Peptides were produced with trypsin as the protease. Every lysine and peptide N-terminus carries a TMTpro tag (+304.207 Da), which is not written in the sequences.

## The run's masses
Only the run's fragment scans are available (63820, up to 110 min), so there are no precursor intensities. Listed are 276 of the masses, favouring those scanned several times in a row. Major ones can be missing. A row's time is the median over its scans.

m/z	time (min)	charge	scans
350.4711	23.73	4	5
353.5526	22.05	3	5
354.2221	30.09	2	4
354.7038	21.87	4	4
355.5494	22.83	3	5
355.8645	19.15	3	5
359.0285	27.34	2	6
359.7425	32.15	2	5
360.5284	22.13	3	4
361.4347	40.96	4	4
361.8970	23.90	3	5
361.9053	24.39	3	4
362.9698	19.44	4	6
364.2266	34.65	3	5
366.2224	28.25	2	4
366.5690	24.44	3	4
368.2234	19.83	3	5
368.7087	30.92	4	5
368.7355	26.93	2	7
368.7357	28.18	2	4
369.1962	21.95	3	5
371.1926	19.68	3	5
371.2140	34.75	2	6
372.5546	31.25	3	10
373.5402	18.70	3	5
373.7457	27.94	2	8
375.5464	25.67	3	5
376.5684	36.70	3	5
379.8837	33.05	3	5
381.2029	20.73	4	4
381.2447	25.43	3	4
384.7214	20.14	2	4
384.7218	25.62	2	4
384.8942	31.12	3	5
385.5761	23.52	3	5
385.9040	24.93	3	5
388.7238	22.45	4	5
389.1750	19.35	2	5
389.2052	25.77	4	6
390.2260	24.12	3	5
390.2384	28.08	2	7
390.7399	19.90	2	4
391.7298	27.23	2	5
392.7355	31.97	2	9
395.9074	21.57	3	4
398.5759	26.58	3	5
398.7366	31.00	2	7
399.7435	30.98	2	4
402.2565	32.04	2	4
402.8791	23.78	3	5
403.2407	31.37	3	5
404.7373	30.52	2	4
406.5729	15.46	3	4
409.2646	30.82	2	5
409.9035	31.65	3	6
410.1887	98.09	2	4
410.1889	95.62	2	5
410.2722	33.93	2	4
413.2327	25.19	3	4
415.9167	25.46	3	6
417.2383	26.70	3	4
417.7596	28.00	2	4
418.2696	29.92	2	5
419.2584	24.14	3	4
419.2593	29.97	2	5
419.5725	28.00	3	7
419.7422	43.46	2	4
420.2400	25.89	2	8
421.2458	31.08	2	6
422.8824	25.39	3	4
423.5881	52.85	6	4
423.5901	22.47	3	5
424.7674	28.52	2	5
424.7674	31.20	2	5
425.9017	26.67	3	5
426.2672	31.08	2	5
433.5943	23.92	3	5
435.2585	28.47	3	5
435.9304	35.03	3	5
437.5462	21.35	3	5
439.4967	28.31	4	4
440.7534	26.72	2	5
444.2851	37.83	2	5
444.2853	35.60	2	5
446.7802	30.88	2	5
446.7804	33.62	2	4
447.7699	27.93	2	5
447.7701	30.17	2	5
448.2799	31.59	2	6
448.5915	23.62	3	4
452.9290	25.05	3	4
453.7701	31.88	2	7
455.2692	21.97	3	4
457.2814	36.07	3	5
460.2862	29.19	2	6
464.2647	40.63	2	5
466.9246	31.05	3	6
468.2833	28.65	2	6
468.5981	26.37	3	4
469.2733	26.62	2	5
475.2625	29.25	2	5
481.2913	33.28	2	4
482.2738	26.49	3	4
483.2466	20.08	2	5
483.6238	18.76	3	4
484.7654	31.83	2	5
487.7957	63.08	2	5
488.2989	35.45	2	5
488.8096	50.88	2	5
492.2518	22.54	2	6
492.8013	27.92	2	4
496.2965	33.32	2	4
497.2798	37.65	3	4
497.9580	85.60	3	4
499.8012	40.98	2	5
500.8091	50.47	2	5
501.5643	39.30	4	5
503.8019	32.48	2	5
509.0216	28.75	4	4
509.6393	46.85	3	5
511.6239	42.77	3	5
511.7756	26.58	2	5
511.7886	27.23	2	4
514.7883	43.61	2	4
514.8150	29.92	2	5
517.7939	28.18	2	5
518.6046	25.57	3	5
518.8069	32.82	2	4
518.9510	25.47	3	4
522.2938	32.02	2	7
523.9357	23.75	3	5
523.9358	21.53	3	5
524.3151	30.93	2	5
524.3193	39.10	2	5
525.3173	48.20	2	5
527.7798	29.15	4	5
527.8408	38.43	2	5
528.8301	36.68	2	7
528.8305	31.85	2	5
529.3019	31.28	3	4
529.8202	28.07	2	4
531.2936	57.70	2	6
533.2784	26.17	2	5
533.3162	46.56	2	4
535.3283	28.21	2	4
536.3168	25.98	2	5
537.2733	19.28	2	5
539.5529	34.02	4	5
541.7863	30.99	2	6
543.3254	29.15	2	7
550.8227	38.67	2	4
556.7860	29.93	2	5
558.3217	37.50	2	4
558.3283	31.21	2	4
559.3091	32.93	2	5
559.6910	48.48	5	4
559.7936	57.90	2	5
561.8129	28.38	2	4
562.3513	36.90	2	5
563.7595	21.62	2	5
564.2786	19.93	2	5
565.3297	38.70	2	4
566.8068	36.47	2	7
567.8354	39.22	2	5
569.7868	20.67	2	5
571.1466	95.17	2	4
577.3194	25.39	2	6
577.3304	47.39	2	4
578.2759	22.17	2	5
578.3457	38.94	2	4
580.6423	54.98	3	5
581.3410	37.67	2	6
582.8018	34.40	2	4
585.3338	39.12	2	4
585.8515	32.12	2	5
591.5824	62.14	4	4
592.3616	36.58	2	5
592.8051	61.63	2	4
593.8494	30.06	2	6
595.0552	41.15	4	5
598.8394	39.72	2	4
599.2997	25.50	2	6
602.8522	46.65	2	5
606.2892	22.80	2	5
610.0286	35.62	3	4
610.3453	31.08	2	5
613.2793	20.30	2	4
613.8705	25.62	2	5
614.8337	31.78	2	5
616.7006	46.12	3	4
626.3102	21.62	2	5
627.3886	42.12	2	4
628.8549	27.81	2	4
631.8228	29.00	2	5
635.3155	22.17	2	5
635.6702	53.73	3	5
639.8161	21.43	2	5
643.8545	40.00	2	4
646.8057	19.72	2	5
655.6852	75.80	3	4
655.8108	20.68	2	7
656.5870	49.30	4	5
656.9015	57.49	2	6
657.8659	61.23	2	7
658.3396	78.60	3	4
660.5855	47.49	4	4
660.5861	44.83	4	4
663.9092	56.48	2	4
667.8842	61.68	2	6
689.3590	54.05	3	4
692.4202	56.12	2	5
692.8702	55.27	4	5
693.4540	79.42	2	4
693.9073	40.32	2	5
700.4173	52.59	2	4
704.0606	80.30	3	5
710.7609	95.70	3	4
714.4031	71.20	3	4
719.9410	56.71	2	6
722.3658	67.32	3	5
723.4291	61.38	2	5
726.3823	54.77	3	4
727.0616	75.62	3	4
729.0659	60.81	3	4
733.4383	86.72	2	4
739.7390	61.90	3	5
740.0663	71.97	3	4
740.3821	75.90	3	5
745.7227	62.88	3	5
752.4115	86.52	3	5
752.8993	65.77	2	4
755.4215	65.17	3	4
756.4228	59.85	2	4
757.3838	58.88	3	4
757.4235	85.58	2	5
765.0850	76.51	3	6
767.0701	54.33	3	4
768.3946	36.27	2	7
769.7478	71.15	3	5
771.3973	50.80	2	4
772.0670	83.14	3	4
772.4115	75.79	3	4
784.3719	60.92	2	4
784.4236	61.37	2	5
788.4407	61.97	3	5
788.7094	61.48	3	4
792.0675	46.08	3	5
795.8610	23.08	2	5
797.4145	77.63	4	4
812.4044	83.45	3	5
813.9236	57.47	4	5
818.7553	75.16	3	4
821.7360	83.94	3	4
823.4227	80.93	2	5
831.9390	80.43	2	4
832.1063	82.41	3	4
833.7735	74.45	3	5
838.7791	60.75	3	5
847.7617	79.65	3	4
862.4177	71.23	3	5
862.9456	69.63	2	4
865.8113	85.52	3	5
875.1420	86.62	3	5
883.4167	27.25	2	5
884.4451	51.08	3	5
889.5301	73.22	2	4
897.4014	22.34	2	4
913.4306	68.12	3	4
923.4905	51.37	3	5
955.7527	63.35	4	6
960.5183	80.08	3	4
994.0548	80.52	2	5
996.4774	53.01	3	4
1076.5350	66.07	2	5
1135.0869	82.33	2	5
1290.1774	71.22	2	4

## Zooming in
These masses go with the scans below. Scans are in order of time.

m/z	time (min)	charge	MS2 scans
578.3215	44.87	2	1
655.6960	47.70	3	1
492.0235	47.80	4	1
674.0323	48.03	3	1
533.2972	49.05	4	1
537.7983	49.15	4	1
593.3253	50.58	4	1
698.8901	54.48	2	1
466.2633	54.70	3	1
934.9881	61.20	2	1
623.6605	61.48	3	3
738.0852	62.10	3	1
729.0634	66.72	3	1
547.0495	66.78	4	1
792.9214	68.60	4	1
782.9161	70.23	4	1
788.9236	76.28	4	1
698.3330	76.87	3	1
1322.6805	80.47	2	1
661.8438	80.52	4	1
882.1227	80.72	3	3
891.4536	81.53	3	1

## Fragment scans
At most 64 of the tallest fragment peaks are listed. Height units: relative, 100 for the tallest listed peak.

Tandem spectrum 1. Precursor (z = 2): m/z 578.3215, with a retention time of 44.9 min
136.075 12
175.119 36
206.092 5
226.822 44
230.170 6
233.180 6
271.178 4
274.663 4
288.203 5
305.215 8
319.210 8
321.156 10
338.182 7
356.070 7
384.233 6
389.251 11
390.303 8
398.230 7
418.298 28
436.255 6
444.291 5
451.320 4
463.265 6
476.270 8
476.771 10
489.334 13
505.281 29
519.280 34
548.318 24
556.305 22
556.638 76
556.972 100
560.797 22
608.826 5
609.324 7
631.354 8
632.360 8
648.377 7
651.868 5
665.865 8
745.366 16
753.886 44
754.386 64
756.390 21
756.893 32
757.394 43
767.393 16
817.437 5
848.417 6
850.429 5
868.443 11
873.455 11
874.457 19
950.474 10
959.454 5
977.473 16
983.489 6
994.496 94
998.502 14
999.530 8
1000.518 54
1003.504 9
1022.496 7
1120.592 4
What each peak is:
175.119 y1+
767.393 b4+
389.251 y3+
868.443 b5+
305.215 whole tag
436.255 b1+
850.429 b5-H2O+
288.203 y2+
271.178 y2-NH3+
Assignment: MTTETLR
Confidence in the match: outside chance, 30%
Runners-up: none in contention

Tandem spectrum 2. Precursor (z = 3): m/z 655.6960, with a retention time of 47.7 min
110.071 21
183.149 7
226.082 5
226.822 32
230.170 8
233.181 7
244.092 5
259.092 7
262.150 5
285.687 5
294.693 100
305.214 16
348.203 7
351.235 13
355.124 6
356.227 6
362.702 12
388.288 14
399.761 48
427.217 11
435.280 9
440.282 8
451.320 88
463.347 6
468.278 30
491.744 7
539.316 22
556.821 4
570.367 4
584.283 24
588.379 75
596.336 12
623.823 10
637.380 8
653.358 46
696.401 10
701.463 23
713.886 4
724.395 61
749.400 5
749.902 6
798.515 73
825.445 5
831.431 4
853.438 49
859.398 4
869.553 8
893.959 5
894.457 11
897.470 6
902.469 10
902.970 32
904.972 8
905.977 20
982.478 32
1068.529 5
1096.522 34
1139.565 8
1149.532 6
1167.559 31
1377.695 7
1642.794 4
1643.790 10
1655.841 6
What each peak is:
294.693 y2++
451.320 y1+
588.379 y2+
798.515 y4+
724.395 b5+
853.438 b6+
399.761 y4++
653.358 b4+
1096.522 b8+
982.478 b7+
1167.559 b9+
468.278 b1+
701.463 y3+
539.316 b2+
110.071 H immonium
305.214 whole tag
351.235 y3++
596.336 b3+
696.401 a5+
435.280 y5++
440.282 a1+
1139.565 a9+
869.553 y5+
1377.695 b11+
348.203 int. PLH
259.092 int. EE
749.902 y12++ iso1
1068.529 a8+
825.445 a6+
226.082 int. EN-H2O
749.400 y12++
244.092 int. EN
713.886 y11++
556.821 y7++
570.367 y2-H2O+
Assignment: YAGGAEENAPLHK
Confidence in the match: secure, 99%
Runners-up: none in contention

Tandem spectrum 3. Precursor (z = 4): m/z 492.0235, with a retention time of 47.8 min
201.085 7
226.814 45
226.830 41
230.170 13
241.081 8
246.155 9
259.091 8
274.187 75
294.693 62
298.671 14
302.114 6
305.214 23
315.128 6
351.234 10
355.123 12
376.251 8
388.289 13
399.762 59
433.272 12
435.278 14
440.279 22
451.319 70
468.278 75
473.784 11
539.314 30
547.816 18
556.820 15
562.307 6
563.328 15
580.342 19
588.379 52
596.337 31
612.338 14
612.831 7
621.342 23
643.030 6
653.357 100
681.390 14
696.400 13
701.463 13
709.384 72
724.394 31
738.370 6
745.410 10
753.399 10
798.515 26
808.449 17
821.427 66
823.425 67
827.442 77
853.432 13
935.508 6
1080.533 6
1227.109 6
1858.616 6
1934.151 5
Same neutral mass as scan 2, in a different charge state and at about the same time. Shared peaks include scan 2's y2+, y2++, y3+, y3++, y4+, y4++, y5++ and y7++.
What each peak is:
653.357 b4+
468.278 b1+
451.319 y1+
294.693 y2++
399.762 y4++
588.379 y2+
724.394 b5+
596.337 b3+
539.314 b2+
798.515 y4+
305.214 whole tag
621.342 y8++
440.279 a1+
547.816 y7-H2O++
556.820 y7++
435.278 y5++
612.338 y8-H2O++
701.463 y3+
696.400 a5+
853.432 b6+
351.234 y3++
241.081 int. EE-H2O
259.091 int. EE
201.085 int. AE
612.831 y8-NH3++
315.128 int. ENA
Assignment: YAGGAEENAPLHK
Confidence in the match: secure, 99%
Runners-up: none in contention

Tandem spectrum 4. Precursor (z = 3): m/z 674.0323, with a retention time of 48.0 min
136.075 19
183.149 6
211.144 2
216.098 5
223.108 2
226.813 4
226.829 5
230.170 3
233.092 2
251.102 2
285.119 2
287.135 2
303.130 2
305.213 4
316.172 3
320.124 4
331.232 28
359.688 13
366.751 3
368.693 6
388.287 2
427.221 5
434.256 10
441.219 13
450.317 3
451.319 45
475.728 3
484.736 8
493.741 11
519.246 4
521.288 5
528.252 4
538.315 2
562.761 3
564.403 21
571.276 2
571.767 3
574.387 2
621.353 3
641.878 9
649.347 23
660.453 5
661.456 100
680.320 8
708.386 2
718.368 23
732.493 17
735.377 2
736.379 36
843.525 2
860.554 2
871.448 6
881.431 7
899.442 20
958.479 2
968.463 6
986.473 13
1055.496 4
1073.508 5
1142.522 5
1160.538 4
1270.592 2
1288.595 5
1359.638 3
What each peak is:
661.456 y3+
451.319 y1+
736.379 b4+
331.232 y3++
718.368 b4-H2O+
649.347 b3+
564.403 y2+
899.442 b5+
136.075 Y immonium
732.493 y4+
986.473 b6+
434.256 b1+
881.431 b5-H2O+
183.149 int. PL-CO
968.463 b6-H2O+
871.448 a5+
216.098 int. SQ
521.288 b2+
1142.522 b8-H2O+
1288.595 b9+
1073.508 b7+
1160.538 b8+
305.213 whole tag
1055.496 b7-H2O+
366.751 y4++
1359.638 b10+
621.353 a3+
251.102 int. SY
303.130 int. SQS
708.386 a4+
285.119 int. SQS-H2O
223.108 int. SY-CO
287.135 int. SQA
843.525 y5-NH3+
233.092 int. SY-H2O
958.479 a6+
1270.592 b9-H2O+
860.554 y5+
211.144 int. PL
Assignment: ESQSYSSSQAPLK
Confidence in the match: secure, 99%
Runners-up: none in contention

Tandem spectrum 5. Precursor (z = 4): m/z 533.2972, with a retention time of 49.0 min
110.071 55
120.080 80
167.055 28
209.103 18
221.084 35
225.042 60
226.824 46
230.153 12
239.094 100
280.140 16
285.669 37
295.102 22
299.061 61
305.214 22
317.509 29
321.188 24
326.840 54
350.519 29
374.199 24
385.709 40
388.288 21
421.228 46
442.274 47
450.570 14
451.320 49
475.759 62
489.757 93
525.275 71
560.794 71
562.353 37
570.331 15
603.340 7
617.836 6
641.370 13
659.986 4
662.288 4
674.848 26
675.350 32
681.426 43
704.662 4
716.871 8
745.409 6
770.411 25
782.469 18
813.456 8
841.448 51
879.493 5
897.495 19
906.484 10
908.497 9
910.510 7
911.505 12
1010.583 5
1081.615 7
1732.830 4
What each peak is:
489.757 b6++
120.080 F immonium
525.275 b7++
560.794 b8++
110.071 H immonium
326.840 b6+++
841.448 b5+
451.320 y1+
442.274 b1+
421.228 b5++
681.426 y3+
385.709 b4++
285.669 b2++
675.350 b10++ iso1
350.519 b7+++
674.848 b10++
770.411 b4+
321.188 b3++
374.199 b8+++
305.214 whole tag
897.495 y5+
782.469 y4+
209.103 int. AH
280.140 int. AHA
570.331 b2+
641.370 b3+
813.456 a5+
1081.615 y7+
879.493 y5-H2O+
1010.583 y6+
Assignment: HQAEAHAAIDTFT(-h2o)K
Confidence in the match: probable, 85%
Runners-up: none in contention

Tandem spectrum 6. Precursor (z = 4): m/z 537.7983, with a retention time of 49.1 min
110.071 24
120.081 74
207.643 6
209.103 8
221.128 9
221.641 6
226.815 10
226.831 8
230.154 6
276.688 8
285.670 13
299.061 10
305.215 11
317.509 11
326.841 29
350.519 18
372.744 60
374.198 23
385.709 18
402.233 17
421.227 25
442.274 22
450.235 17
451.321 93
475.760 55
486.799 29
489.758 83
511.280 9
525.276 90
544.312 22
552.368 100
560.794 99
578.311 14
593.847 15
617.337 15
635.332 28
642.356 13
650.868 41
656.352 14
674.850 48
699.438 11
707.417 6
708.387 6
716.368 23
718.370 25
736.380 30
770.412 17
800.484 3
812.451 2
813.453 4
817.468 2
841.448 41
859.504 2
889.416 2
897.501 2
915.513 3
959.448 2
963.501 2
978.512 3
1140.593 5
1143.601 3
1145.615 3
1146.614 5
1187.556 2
Compared with scan 5, the neutral mass is about 18.00 Da heavier. The peaks in common include that scan's b6++, b6+++, b7++, b7+++, b8++, b8+++, b10++ and y1+. Shifted by that mass: scan 5's y3+ to 699.438, y4+ to 800.484, y5+ to 915.513.
What each peak is:
552.368 y2+
560.794 b8++
451.321 y1+
525.276 b7++
489.758 b6++
120.081 F immonium
674.850 b10++
841.448 b5+
326.841 b6+++
421.227 b5++
110.071 H immonium
716.368 b11-H2O++
374.198 b8+++
442.274 b1+
350.519 b7+++
385.709 b4++
450.235 b10+++
770.412 b4+
617.337 b9++
285.670 b2++
699.438 y3+
305.215 whole tag
276.688 y2++
209.103 int. AH
221.641 b1++
813.453 a5+
978.512 b6+
800.484 y4+
915.513 y5+
897.501 y5-H2O+
Assignment: HQAEAHAAIDTFTK
Confidence in the match: secure, 99%
Runners-up: none in contention
Another precursor seems to contribute: DASGTINVDIDHKR (4+, m/z 538.05): b3+ 578.311, b4+ 635.332, b5+ 736.380, y4+ 859.504, b7+ 963.501

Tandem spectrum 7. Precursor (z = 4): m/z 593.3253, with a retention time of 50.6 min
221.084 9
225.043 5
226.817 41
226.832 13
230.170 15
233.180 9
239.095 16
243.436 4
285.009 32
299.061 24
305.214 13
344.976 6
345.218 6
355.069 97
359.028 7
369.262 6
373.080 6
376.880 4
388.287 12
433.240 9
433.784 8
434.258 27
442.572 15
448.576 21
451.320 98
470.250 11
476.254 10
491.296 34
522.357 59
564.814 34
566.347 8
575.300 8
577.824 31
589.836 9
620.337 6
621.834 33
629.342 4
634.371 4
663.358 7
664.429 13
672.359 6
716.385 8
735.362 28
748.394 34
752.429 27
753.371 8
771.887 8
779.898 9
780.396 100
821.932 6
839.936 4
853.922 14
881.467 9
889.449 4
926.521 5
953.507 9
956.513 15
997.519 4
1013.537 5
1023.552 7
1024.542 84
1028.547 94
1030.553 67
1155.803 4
What each peak is:
780.396 b8++
451.320 y1+
522.357 y2+
491.296 b3++
564.814 b4++
621.834 b5++
305.214 whole tag
664.429 y4+
433.784 b2++
771.887 b8-NH3++
663.358 b6-H2O++
672.359 b6++
369.262 b1++
926.521 y6+
889.449 b10++
Assignment: KEDM(ox)NTTDFAAAK
Confidence in the match: secure, 99%
Runners-up: none in contention

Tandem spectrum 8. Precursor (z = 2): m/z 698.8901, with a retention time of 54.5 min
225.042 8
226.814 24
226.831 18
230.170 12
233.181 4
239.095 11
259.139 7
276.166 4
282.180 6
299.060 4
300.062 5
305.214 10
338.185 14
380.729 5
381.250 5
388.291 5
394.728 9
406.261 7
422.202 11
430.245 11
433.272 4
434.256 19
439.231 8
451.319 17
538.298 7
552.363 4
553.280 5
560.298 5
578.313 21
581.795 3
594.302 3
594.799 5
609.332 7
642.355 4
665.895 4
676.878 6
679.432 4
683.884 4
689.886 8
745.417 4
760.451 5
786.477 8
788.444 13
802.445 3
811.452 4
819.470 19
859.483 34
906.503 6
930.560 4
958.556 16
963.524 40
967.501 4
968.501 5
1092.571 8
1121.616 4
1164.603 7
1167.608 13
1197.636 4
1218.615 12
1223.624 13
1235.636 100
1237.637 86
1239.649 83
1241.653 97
What each peak is:
963.524 y9+
859.483 b6+
578.313 b3+
819.470 y7+
434.256 b1+
958.556 b7+
788.444 b5+
422.202 y3-NH3+
305.214 whole tag
439.231 y3+
689.886 prec-H2O++
406.261 a1+
259.139 y2-NH3+
609.332 y5+
538.298 y4+
282.180 int. PIA
906.503 y8+
381.250 int. PIAV
560.298 b3-H2O+
760.451 a5+
276.166 y2+
930.560 a7+
1121.616 b8+
802.445 y7-NH3+
Assignment: EGSPIAVYTR
Confidence in the match: secure, 99%
Runners-up: none in contention

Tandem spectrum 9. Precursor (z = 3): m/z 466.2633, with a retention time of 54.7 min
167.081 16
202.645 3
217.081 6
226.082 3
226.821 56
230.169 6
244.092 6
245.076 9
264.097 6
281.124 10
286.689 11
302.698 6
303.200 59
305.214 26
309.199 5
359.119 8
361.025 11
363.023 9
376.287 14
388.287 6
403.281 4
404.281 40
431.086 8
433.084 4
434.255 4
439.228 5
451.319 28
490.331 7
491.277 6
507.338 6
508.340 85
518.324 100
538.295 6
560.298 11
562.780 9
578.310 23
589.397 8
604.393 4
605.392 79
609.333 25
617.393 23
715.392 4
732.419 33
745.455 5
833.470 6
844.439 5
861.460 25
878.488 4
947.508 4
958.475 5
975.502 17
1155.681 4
Same neutral mass as scan 8, at another charge and at about the same time. Recurring here: that scan's b1+, b3+, y3+, y4+ and y5+.
What each peak is:
305.214 whole tag
609.333 y5+
578.310 b3+
560.298 b3-H2O+
538.295 y4+
491.277 b2+
439.228 y3+
434.255 b1+
Assignment: EGSPIAVYTR
Confidence in the match: probable, 90%
Runners-up: none in contention
Another precursor seems to contribute: VNVDENPSVPGK (4+, m/z 466.52): y1+ 451.319, y2+ 508.340, b2+ 518.324, y3+ 605.392, b3+ 617.393, b4+ 732.419, b5+ 861.460, b6+ 975.502

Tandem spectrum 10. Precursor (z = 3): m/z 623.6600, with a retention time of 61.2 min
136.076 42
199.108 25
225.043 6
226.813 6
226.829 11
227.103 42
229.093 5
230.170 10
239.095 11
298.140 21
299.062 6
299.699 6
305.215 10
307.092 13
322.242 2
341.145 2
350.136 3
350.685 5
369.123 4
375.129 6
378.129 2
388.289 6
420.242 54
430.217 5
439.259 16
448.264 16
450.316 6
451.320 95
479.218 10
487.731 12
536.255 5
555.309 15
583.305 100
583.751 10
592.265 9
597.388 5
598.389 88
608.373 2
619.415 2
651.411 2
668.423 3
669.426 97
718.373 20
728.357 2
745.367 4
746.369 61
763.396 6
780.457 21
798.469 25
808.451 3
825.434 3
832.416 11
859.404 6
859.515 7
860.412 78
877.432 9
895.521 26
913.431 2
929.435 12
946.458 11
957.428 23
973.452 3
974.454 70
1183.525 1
What each peak is:
583.305 b2+
669.426 y3+
451.320 y1+
598.389 y2+
860.412 b4+
974.454 b5+
746.369 b3+
420.242 b1+
136.076 Y immonium
227.103 int. PE
895.521 y5+
798.469 y4+
199.108 int. PE-CO
957.428 b5-NH3+
298.140 int. PEA
780.457 y4-H2O+
718.373 a3+
448.264 y5++
439.259 y5-H2O++
555.309 a2+
946.458 a5+
832.416 a4+
305.215 whole tag
299.699 y2++
229.093 int. NN
341.145 int. NPE
728.357 b3-H2O+
651.411 y3-H2O+
1183.525 b7-NH3+
Assignment: DYYNNPEAFK
Confidence in the match: secure, 99%
Runners-up: none in contention

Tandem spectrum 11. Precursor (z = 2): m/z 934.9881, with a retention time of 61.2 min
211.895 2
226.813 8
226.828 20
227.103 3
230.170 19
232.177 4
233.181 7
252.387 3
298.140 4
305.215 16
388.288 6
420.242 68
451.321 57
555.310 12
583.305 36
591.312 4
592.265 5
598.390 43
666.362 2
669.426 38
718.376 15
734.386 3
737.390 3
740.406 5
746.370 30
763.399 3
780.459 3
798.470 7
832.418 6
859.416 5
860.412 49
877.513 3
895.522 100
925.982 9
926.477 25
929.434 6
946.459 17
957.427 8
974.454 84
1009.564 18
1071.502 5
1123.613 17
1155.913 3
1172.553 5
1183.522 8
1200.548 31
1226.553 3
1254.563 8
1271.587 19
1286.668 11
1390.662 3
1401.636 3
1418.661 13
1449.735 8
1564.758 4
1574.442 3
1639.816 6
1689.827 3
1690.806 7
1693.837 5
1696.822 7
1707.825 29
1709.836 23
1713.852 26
The same neutral mass as scan 10, at another charge and at about the same time. Recurring here: scan 10's b3+, b4+, b5+, y1+, y2+, y3+, y4+ and y5+.
What each peak is:
895.522 y5+
974.454 b5+
420.242 b1+
451.321 y1+
860.412 b4+
598.390 y2+
669.426 y3+
583.305 b2+
1200.548 b7+
746.370 b3+
926.477 prec-NH3++
1271.587 b8+
1009.564 y6+
946.459 a5+
1123.613 y7+
305.215 whole tag
718.376 a3+
1418.661 b9+
555.310 a2+
1286.668 y8+
925.982 prec-H2O++
957.427 b5-NH3+
1183.522 b7-NH3+
1254.563 b8-NH3+
1449.735 y9+
798.470 y4+
832.418 a4+
1172.553 a7+
1071.502 b6+
298.140 int. PEA
1401.636 b9-NH3+
877.513 y5-H2O+
780.459 y4-H2O+
1390.662 a9+
227.103 int. PE
Assignment: DYYNNPEAFK
Confidence in the match: secure, 99%
Runners-up: none in contention

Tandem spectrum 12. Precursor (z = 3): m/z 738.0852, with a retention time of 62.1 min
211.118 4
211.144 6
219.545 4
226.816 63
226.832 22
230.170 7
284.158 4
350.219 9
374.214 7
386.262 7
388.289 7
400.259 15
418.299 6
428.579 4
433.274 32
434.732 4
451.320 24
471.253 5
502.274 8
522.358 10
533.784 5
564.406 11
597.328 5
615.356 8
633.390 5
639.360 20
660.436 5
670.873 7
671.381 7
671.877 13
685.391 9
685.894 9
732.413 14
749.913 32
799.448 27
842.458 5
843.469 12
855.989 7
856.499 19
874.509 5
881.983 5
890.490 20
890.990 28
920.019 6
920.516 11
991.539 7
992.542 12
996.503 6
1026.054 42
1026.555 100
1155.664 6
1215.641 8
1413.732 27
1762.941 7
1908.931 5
What each peak is:
749.913 b11++
433.274 b1+
890.990 y16++ iso1
799.448 b12++
1413.732 y13+
890.490 y16++
400.259 b4++
732.413 prec-NH3+++
843.469 y7+
920.516 b14++ iso1
685.894 b10++ iso1
685.391 b10++
502.274 y4+
1215.641 y11+
615.356 y5+
1762.941 y16-NH3+
374.214 y3+
855.989 b13++
920.019 b14++
881.983 y16-NH3++
Assignment: QPIRPTSVGEEVLQQAR
Confidence in the match: secure, 99%
Runners-up: none in contention

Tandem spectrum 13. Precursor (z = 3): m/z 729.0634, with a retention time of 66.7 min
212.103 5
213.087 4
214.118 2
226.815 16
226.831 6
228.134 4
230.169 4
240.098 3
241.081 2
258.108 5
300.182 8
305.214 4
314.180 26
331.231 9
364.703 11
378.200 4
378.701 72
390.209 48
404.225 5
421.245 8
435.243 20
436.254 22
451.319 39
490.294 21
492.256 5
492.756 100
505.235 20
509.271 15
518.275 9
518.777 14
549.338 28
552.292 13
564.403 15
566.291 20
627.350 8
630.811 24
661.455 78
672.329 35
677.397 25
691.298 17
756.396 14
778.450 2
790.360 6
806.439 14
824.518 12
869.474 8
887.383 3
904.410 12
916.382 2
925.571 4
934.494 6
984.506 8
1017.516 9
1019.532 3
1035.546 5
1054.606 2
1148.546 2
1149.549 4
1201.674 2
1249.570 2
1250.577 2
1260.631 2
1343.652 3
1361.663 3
What each peak is:
492.756 b6++
661.455 y3+
378.701 b4++
451.319 y1+
672.329 b9-H2O++
314.180 b3++
630.811 b8++
490.294 b2+
435.243 b5++
566.291 b7++
564.403 y2+
756.396 b4+
824.518 y4+
331.231 y3++
869.474 b5+
627.350 b3+
984.506 b6+
305.214 whole tag
925.571 y5+
1343.652 b9-H2O+
1361.663 b9+
1054.606 y6+
1201.674 y7+
Assignment: GQHEIDFETYPIK
Confidence in the match: secure, 99%
Runners-up: none in contention

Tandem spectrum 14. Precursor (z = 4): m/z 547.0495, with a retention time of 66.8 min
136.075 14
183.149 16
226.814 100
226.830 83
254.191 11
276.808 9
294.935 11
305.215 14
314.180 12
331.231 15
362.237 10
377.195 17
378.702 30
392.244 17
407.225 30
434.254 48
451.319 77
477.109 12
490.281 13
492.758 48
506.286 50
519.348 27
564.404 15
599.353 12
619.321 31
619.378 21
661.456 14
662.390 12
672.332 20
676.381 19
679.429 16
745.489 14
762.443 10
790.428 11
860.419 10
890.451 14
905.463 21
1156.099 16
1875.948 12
Same neutral mass as scan 13, in a different charge state and at about the same time. Recurring here: scan 13's b3++, b4++, b6++, y1+, y2+, y3+ and y3++.
What each peak is:
451.319 y1+
492.758 b6++
378.702 b4++
672.332 b9-H2O++
564.404 y2+
331.231 y3++
305.215 whole tag
136.075 Y immonium
661.456 y3+
314.180 b3++
599.353 a3+
362.237 b1+
Assignment: GQHEIDFETYPIK
Confidence in the match: secure, 99%
Runners-up: none in contention
Another precursor seems to contribute: SNLNDGIELMAR (3+, m/z 546.29): y3+ 377.195, y4+ 490.281, b2+ 506.286, y5+ 619.321, b6+ 905.463

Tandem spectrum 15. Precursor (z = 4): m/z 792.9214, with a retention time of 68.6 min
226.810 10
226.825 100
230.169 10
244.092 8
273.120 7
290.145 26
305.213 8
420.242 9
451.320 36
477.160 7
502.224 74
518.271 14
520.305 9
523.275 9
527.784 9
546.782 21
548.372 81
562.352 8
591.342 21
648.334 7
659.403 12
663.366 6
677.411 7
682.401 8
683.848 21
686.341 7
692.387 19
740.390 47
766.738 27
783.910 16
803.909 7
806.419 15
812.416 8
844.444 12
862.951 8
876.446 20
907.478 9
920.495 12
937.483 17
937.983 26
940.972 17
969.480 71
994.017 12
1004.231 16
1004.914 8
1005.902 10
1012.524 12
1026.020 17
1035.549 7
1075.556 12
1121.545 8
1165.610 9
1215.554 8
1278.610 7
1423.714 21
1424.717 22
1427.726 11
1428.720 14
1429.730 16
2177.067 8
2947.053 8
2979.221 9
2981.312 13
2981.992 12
What each peak is:
548.372 y2+
969.480 b16++
740.390 b11++
451.320 y1+
683.848 b10++
876.446 b14++
940.972 b15++
1026.020 b17++
783.910 b12++
920.495 y5+
659.403 y3-H2O+
1075.556 b18++
812.416 b13++
305.213 whole tag
677.411 y3+
1278.610 b9-NH3+
648.334 b9++
273.120 int. SGQ
803.909 b13-NH3++
Assignment: SVSRDEVM(ox)AALSGQEGIVVQDEPK
Confidence in the match: secure, 99%
Runners-up: none in contention

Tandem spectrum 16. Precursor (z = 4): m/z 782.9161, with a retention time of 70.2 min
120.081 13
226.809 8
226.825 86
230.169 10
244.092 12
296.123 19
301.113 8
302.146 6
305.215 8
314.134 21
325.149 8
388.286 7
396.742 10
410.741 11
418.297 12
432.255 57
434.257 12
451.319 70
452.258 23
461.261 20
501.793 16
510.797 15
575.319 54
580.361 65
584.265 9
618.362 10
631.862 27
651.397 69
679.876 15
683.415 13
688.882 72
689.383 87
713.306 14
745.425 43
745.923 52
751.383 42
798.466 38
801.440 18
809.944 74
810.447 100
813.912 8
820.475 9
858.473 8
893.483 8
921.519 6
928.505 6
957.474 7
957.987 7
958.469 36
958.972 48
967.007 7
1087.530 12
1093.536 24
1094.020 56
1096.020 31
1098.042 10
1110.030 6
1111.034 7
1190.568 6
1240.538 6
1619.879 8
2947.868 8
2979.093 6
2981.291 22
What each peak is:
810.447 b12++ iso1
689.383 b10++ iso1
809.944 b12++
688.882 b10++
451.319 y1+
651.397 y3+
580.361 y2+
575.319 b8++
745.923 b11++ iso1
745.425 b11++
798.466 y4+
631.862 b9++
452.258 b6-H2O++
314.134 int. EPS
461.261 b6++
296.123 int. EPS-H2O
501.793 b7-H2O++
510.797 b7++
679.876 b10-H2O++
683.415 b4+
120.081 F immonium
418.297 b1+
410.741 b5++
584.265 int. PSQVGN(deam)
820.475 b5+
305.215 whole tag
858.473 b13++
921.519 b6+
Assignment: LHGAHTVELNLEPSQVGN(deam)EFAEK
Confidence in the match: uncertain, 60%
Runners-up: LHGAHTVELNLEPSQ(deam)VGNEFAEK (outside chance, 25%)

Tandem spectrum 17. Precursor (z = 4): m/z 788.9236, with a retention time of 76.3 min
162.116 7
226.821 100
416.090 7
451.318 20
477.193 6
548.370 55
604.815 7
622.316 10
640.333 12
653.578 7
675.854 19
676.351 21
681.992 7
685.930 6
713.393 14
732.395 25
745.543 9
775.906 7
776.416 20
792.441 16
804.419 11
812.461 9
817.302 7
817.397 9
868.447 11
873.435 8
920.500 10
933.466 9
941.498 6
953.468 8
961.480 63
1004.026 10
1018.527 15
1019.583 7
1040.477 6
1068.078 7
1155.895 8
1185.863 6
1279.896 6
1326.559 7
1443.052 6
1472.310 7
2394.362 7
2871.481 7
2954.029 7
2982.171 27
Compared with scan 15, this peptide measures about 15.99 Da lighter. Shared peaks include scan 15's y1+, y2+ and y5+. Shifted by that mass, divided by the ion's charge: scan 15's b9++ to 640.333, b10++ to 675.854, b11++ to 732.395, b12++ to 775.906, b13++ to 804.419.
What each peak is:
961.480 b16++
548.370 y2+
732.395 b11++
676.351 b10++ iso1
451.318 y1+
675.854 b10++
792.441 y4+
640.333 b9++
868.447 b14++
804.419 b13++
920.500 y5+
775.906 b12++
604.815 b8++
Assignment: SVSRDEVMAALSGQEGIVVQDEPK
Confidence in the match: secure, 99%
Runners-up: none in contention

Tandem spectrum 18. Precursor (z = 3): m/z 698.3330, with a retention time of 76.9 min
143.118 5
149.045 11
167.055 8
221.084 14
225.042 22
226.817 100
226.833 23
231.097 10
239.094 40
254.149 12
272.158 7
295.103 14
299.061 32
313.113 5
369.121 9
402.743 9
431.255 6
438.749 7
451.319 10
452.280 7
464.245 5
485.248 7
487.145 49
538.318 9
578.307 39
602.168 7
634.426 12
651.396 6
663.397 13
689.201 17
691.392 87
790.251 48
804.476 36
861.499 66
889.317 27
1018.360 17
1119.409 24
What each peak is: none made
Assignment: unidentified

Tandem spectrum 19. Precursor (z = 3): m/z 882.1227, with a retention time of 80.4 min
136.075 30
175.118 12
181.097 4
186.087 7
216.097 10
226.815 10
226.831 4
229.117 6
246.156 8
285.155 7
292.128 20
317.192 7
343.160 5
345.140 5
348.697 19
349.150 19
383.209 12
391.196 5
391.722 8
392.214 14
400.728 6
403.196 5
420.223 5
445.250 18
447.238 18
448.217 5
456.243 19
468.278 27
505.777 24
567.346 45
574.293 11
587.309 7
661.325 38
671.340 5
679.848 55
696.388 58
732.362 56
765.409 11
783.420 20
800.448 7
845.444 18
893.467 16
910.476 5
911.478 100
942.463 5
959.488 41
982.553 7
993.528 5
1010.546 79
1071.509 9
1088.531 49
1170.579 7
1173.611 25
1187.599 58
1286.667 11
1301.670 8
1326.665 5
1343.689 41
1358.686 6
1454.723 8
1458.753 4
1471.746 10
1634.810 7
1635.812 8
What each peak is:
911.478 b5+
1010.546 b6+
696.388 b3+
1187.599 y11+
732.362 y7+
1088.531 y10+
567.346 b2+
959.488 y9+
1343.689 y13+
661.325 y6+
136.075 Y immonium
468.278 b1+
1173.611 b7+
783.420 b4+
292.128 int. YQ
349.150 int. YQG
456.243 int. VENL
445.250 y4+
845.444 y8+
893.467 b5-H2O+
175.118 y1+
765.409 b4-H2O+
1286.667 y12+
574.293 y5+
1471.746 y14+
216.097 int. SQ
1071.509 y10-NH3+
1454.723 y14-NH3+
1301.670 b8+
1635.812 y15+ iso1
246.156 y2+
982.553 a6+
186.087 int. QG
285.155 int. QGV
1170.579 y11-NH3+
317.192 y3+
1634.810 y15+
1358.686 b9+
229.117 int. VE
448.217 int. VYQG
1326.665 y13-NH3+
345.140 int. ESQ
343.160 int. VEN
993.528 b6-NH3+
942.463 y9-NH3+
391.196 int. QVY
Assignment: YVESQVYQGVVENLASEQAAR
Confidence in the match: secure, 99%
Runners-up: none in contention

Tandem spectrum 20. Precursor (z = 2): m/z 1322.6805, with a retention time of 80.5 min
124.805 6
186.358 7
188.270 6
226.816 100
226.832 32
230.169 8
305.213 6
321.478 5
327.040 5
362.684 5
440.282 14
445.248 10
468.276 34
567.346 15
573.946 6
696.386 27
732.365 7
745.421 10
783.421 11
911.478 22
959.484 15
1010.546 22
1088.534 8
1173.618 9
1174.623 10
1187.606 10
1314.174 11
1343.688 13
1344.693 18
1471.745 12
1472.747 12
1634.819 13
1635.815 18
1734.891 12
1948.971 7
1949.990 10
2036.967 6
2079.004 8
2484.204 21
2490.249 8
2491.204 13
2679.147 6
The same neutral mass as scan 19, in a different charge state and at about the same time. Recurring here: scan 19's y4+, y7+, y9+, y10+, y11+, y13+, y14+ and y15+.
What each peak is:
468.276 b1+
696.386 b3+
911.478 b5+
1010.546 b6+
1344.693 y13+ iso1
1635.815 y15+ iso1
567.346 b2+
959.484 y9+
440.282 a1+
1634.819 y15+
1343.688 y13+
1472.747 y14+ iso1
1471.745 y14+
783.421 b4+
1314.174 prec-NH3++
445.248 y4+
1949.990 y18+ iso1
1174.623 b7+ iso1
1187.606 y11+
1173.618 b7+
1088.534 y10+
1948.971 y18+
732.365 y7+
305.213 whole tag
Assignment: YVESQVYQGVVENLASEQAAR
Confidence in the match: secure, 99%
Runners-up: none in contention

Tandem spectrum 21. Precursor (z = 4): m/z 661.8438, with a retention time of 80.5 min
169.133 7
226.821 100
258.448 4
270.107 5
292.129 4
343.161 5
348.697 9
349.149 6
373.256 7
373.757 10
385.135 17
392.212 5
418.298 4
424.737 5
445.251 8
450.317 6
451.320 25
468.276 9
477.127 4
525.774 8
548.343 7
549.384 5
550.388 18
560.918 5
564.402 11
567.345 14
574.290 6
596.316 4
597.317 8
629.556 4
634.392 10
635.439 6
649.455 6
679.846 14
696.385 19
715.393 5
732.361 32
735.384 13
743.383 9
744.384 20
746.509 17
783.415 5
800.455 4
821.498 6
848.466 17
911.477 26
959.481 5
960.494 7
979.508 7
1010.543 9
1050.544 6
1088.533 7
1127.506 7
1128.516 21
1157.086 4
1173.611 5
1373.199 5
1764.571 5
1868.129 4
The same neutral mass as scan 19, at another charge and at about the same time. Shared peaks include scan 19's b5+, b6+, b7+, y4+, y5+, y7+, y9+ and y10+.
What each peak is:
732.361 y7+
911.477 b5+
696.385 b3+
567.345 b2+
1010.543 b6+
468.276 b1+
445.251 y4+
1088.533 y10+
574.290 y5+
349.149 int. YQG
1173.611 b7+
959.481 y9+
783.415 b4+
343.161 int. VEN
Assignment: YVESQVYQGVVENLASEQAAR
Confidence in the match: secure, 99%
Runners-up: none in contention

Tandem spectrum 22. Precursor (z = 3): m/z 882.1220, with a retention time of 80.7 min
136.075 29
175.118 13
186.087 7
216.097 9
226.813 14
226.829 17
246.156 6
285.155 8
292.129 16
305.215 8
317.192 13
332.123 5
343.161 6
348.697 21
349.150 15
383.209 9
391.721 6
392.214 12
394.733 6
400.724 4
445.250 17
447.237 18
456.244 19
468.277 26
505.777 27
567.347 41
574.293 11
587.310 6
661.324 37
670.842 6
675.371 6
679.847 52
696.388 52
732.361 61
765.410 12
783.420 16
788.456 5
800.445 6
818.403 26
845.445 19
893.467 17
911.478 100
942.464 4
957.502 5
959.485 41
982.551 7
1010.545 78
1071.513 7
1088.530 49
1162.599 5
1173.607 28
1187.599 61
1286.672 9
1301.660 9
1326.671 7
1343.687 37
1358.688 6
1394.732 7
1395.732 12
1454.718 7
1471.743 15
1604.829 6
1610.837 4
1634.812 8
Same neutral mass as scan 21, at another charge and at about the same time. Recurring here: scan 21's b5+, b6+, b7+, y4+, y5+, y7+, y9+ and y10+.
What each peak is:
911.478 b5+
1010.545 b6+
1187.599 y11+
732.361 y7+
696.388 b3+
1088.530 y10+
567.347 b2+
959.485 y9+
1343.687 y13+
661.324 y6+
136.075 Y immonium
1173.607 b7+
468.277 b1+
845.445 y8+
456.244 int. VENL
445.250 y4+
893.467 b5-H2O+
292.129 int. YQ
783.420 b4+
349.150 int. YQG
1471.743 y14+
317.192 y3+
175.118 y1+
765.410 b4-H2O+
574.293 y5+
216.097 int. SQ
1286.672 y12+
1301.660 b8+
285.155 int. QGV
305.215 whole tag
1634.812 y15+
1071.513 y10-NH3+
186.087 int. QG
1454.718 y14-NH3+
982.551 a6+
1326.671 y13-NH3+
246.156 y2+
1358.688 b9+
343.161 int. VEN
942.464 y9-NH3+
Assignment: YVESQVYQGVVENLASEQAAR
Confidence in the match: secure, 99%
Runners-up: none in contention

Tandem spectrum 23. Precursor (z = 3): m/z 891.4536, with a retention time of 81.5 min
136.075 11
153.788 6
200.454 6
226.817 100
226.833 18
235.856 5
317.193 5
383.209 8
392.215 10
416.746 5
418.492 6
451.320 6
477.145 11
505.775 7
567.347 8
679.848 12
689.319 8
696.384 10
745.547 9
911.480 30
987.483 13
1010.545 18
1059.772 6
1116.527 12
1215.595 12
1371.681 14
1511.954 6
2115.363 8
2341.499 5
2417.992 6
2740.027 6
Against scan 20, this peptide measures about 27.99 Da heavier. Recurring here: that scan's b2+, b3+, b5+ and b6+. Shifted by that mass: that scan's y9+ to 987.483, y10+ to 1116.527, y11+ to 1215.595, y13+ to 1371.681.
What each peak is:
911.480 b5+
1010.545 b6+
1371.681 y13+
987.483 y9+
1116.527 y10+
1215.595 y11+
136.075 Y immonium
696.384 b3+
567.347 b2+
689.319 y6+
317.193 y3+
Assignment: YVESQVYQGVVENLAS(fo)EQAAR
Confidence in the match: probable, 85%
Runners-up: none in contention

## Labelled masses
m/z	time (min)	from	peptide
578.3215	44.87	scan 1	MTTETLR (only a guess)
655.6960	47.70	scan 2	YAGGAEENAPLHK
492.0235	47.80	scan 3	YAGGAEENAPLHK
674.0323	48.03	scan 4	ESQSYSSSQAPLK
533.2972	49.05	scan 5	HQAEAHAAIDTFT(-h2o)K
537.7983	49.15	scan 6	HQAEAHAAIDTFTK
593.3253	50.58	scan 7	KEDM(ox)NTTDFAAAK
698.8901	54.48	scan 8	EGSPIAVYTR
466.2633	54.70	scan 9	EGSPIAVYTR
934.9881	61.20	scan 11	DYYNNPEAFK
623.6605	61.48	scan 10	DYYNNPEAFK
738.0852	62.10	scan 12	QPIRPTSVGEEVLQQAR
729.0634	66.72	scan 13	GQHEIDFETYPIK
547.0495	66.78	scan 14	GQHEIDFETYPIK
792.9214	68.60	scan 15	SVSRDEVM(ox)AALSGQEGIVVQDEPK
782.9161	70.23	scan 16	LHGAHTVELNLEPSQVGN(deam)EFAEK (uncertain)
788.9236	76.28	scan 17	SVSRDEVMAALSGQEGIVVQDEPK
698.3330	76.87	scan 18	no label
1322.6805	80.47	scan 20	YVESQVYQGVVENLASEQAAR
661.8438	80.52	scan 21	YVESQVYQGVVENLASEQAAR
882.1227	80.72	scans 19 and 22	YVESQVYQGVVENLASEQAAR
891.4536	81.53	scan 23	YVESQVYQGVVENLAS(fo)EQAAR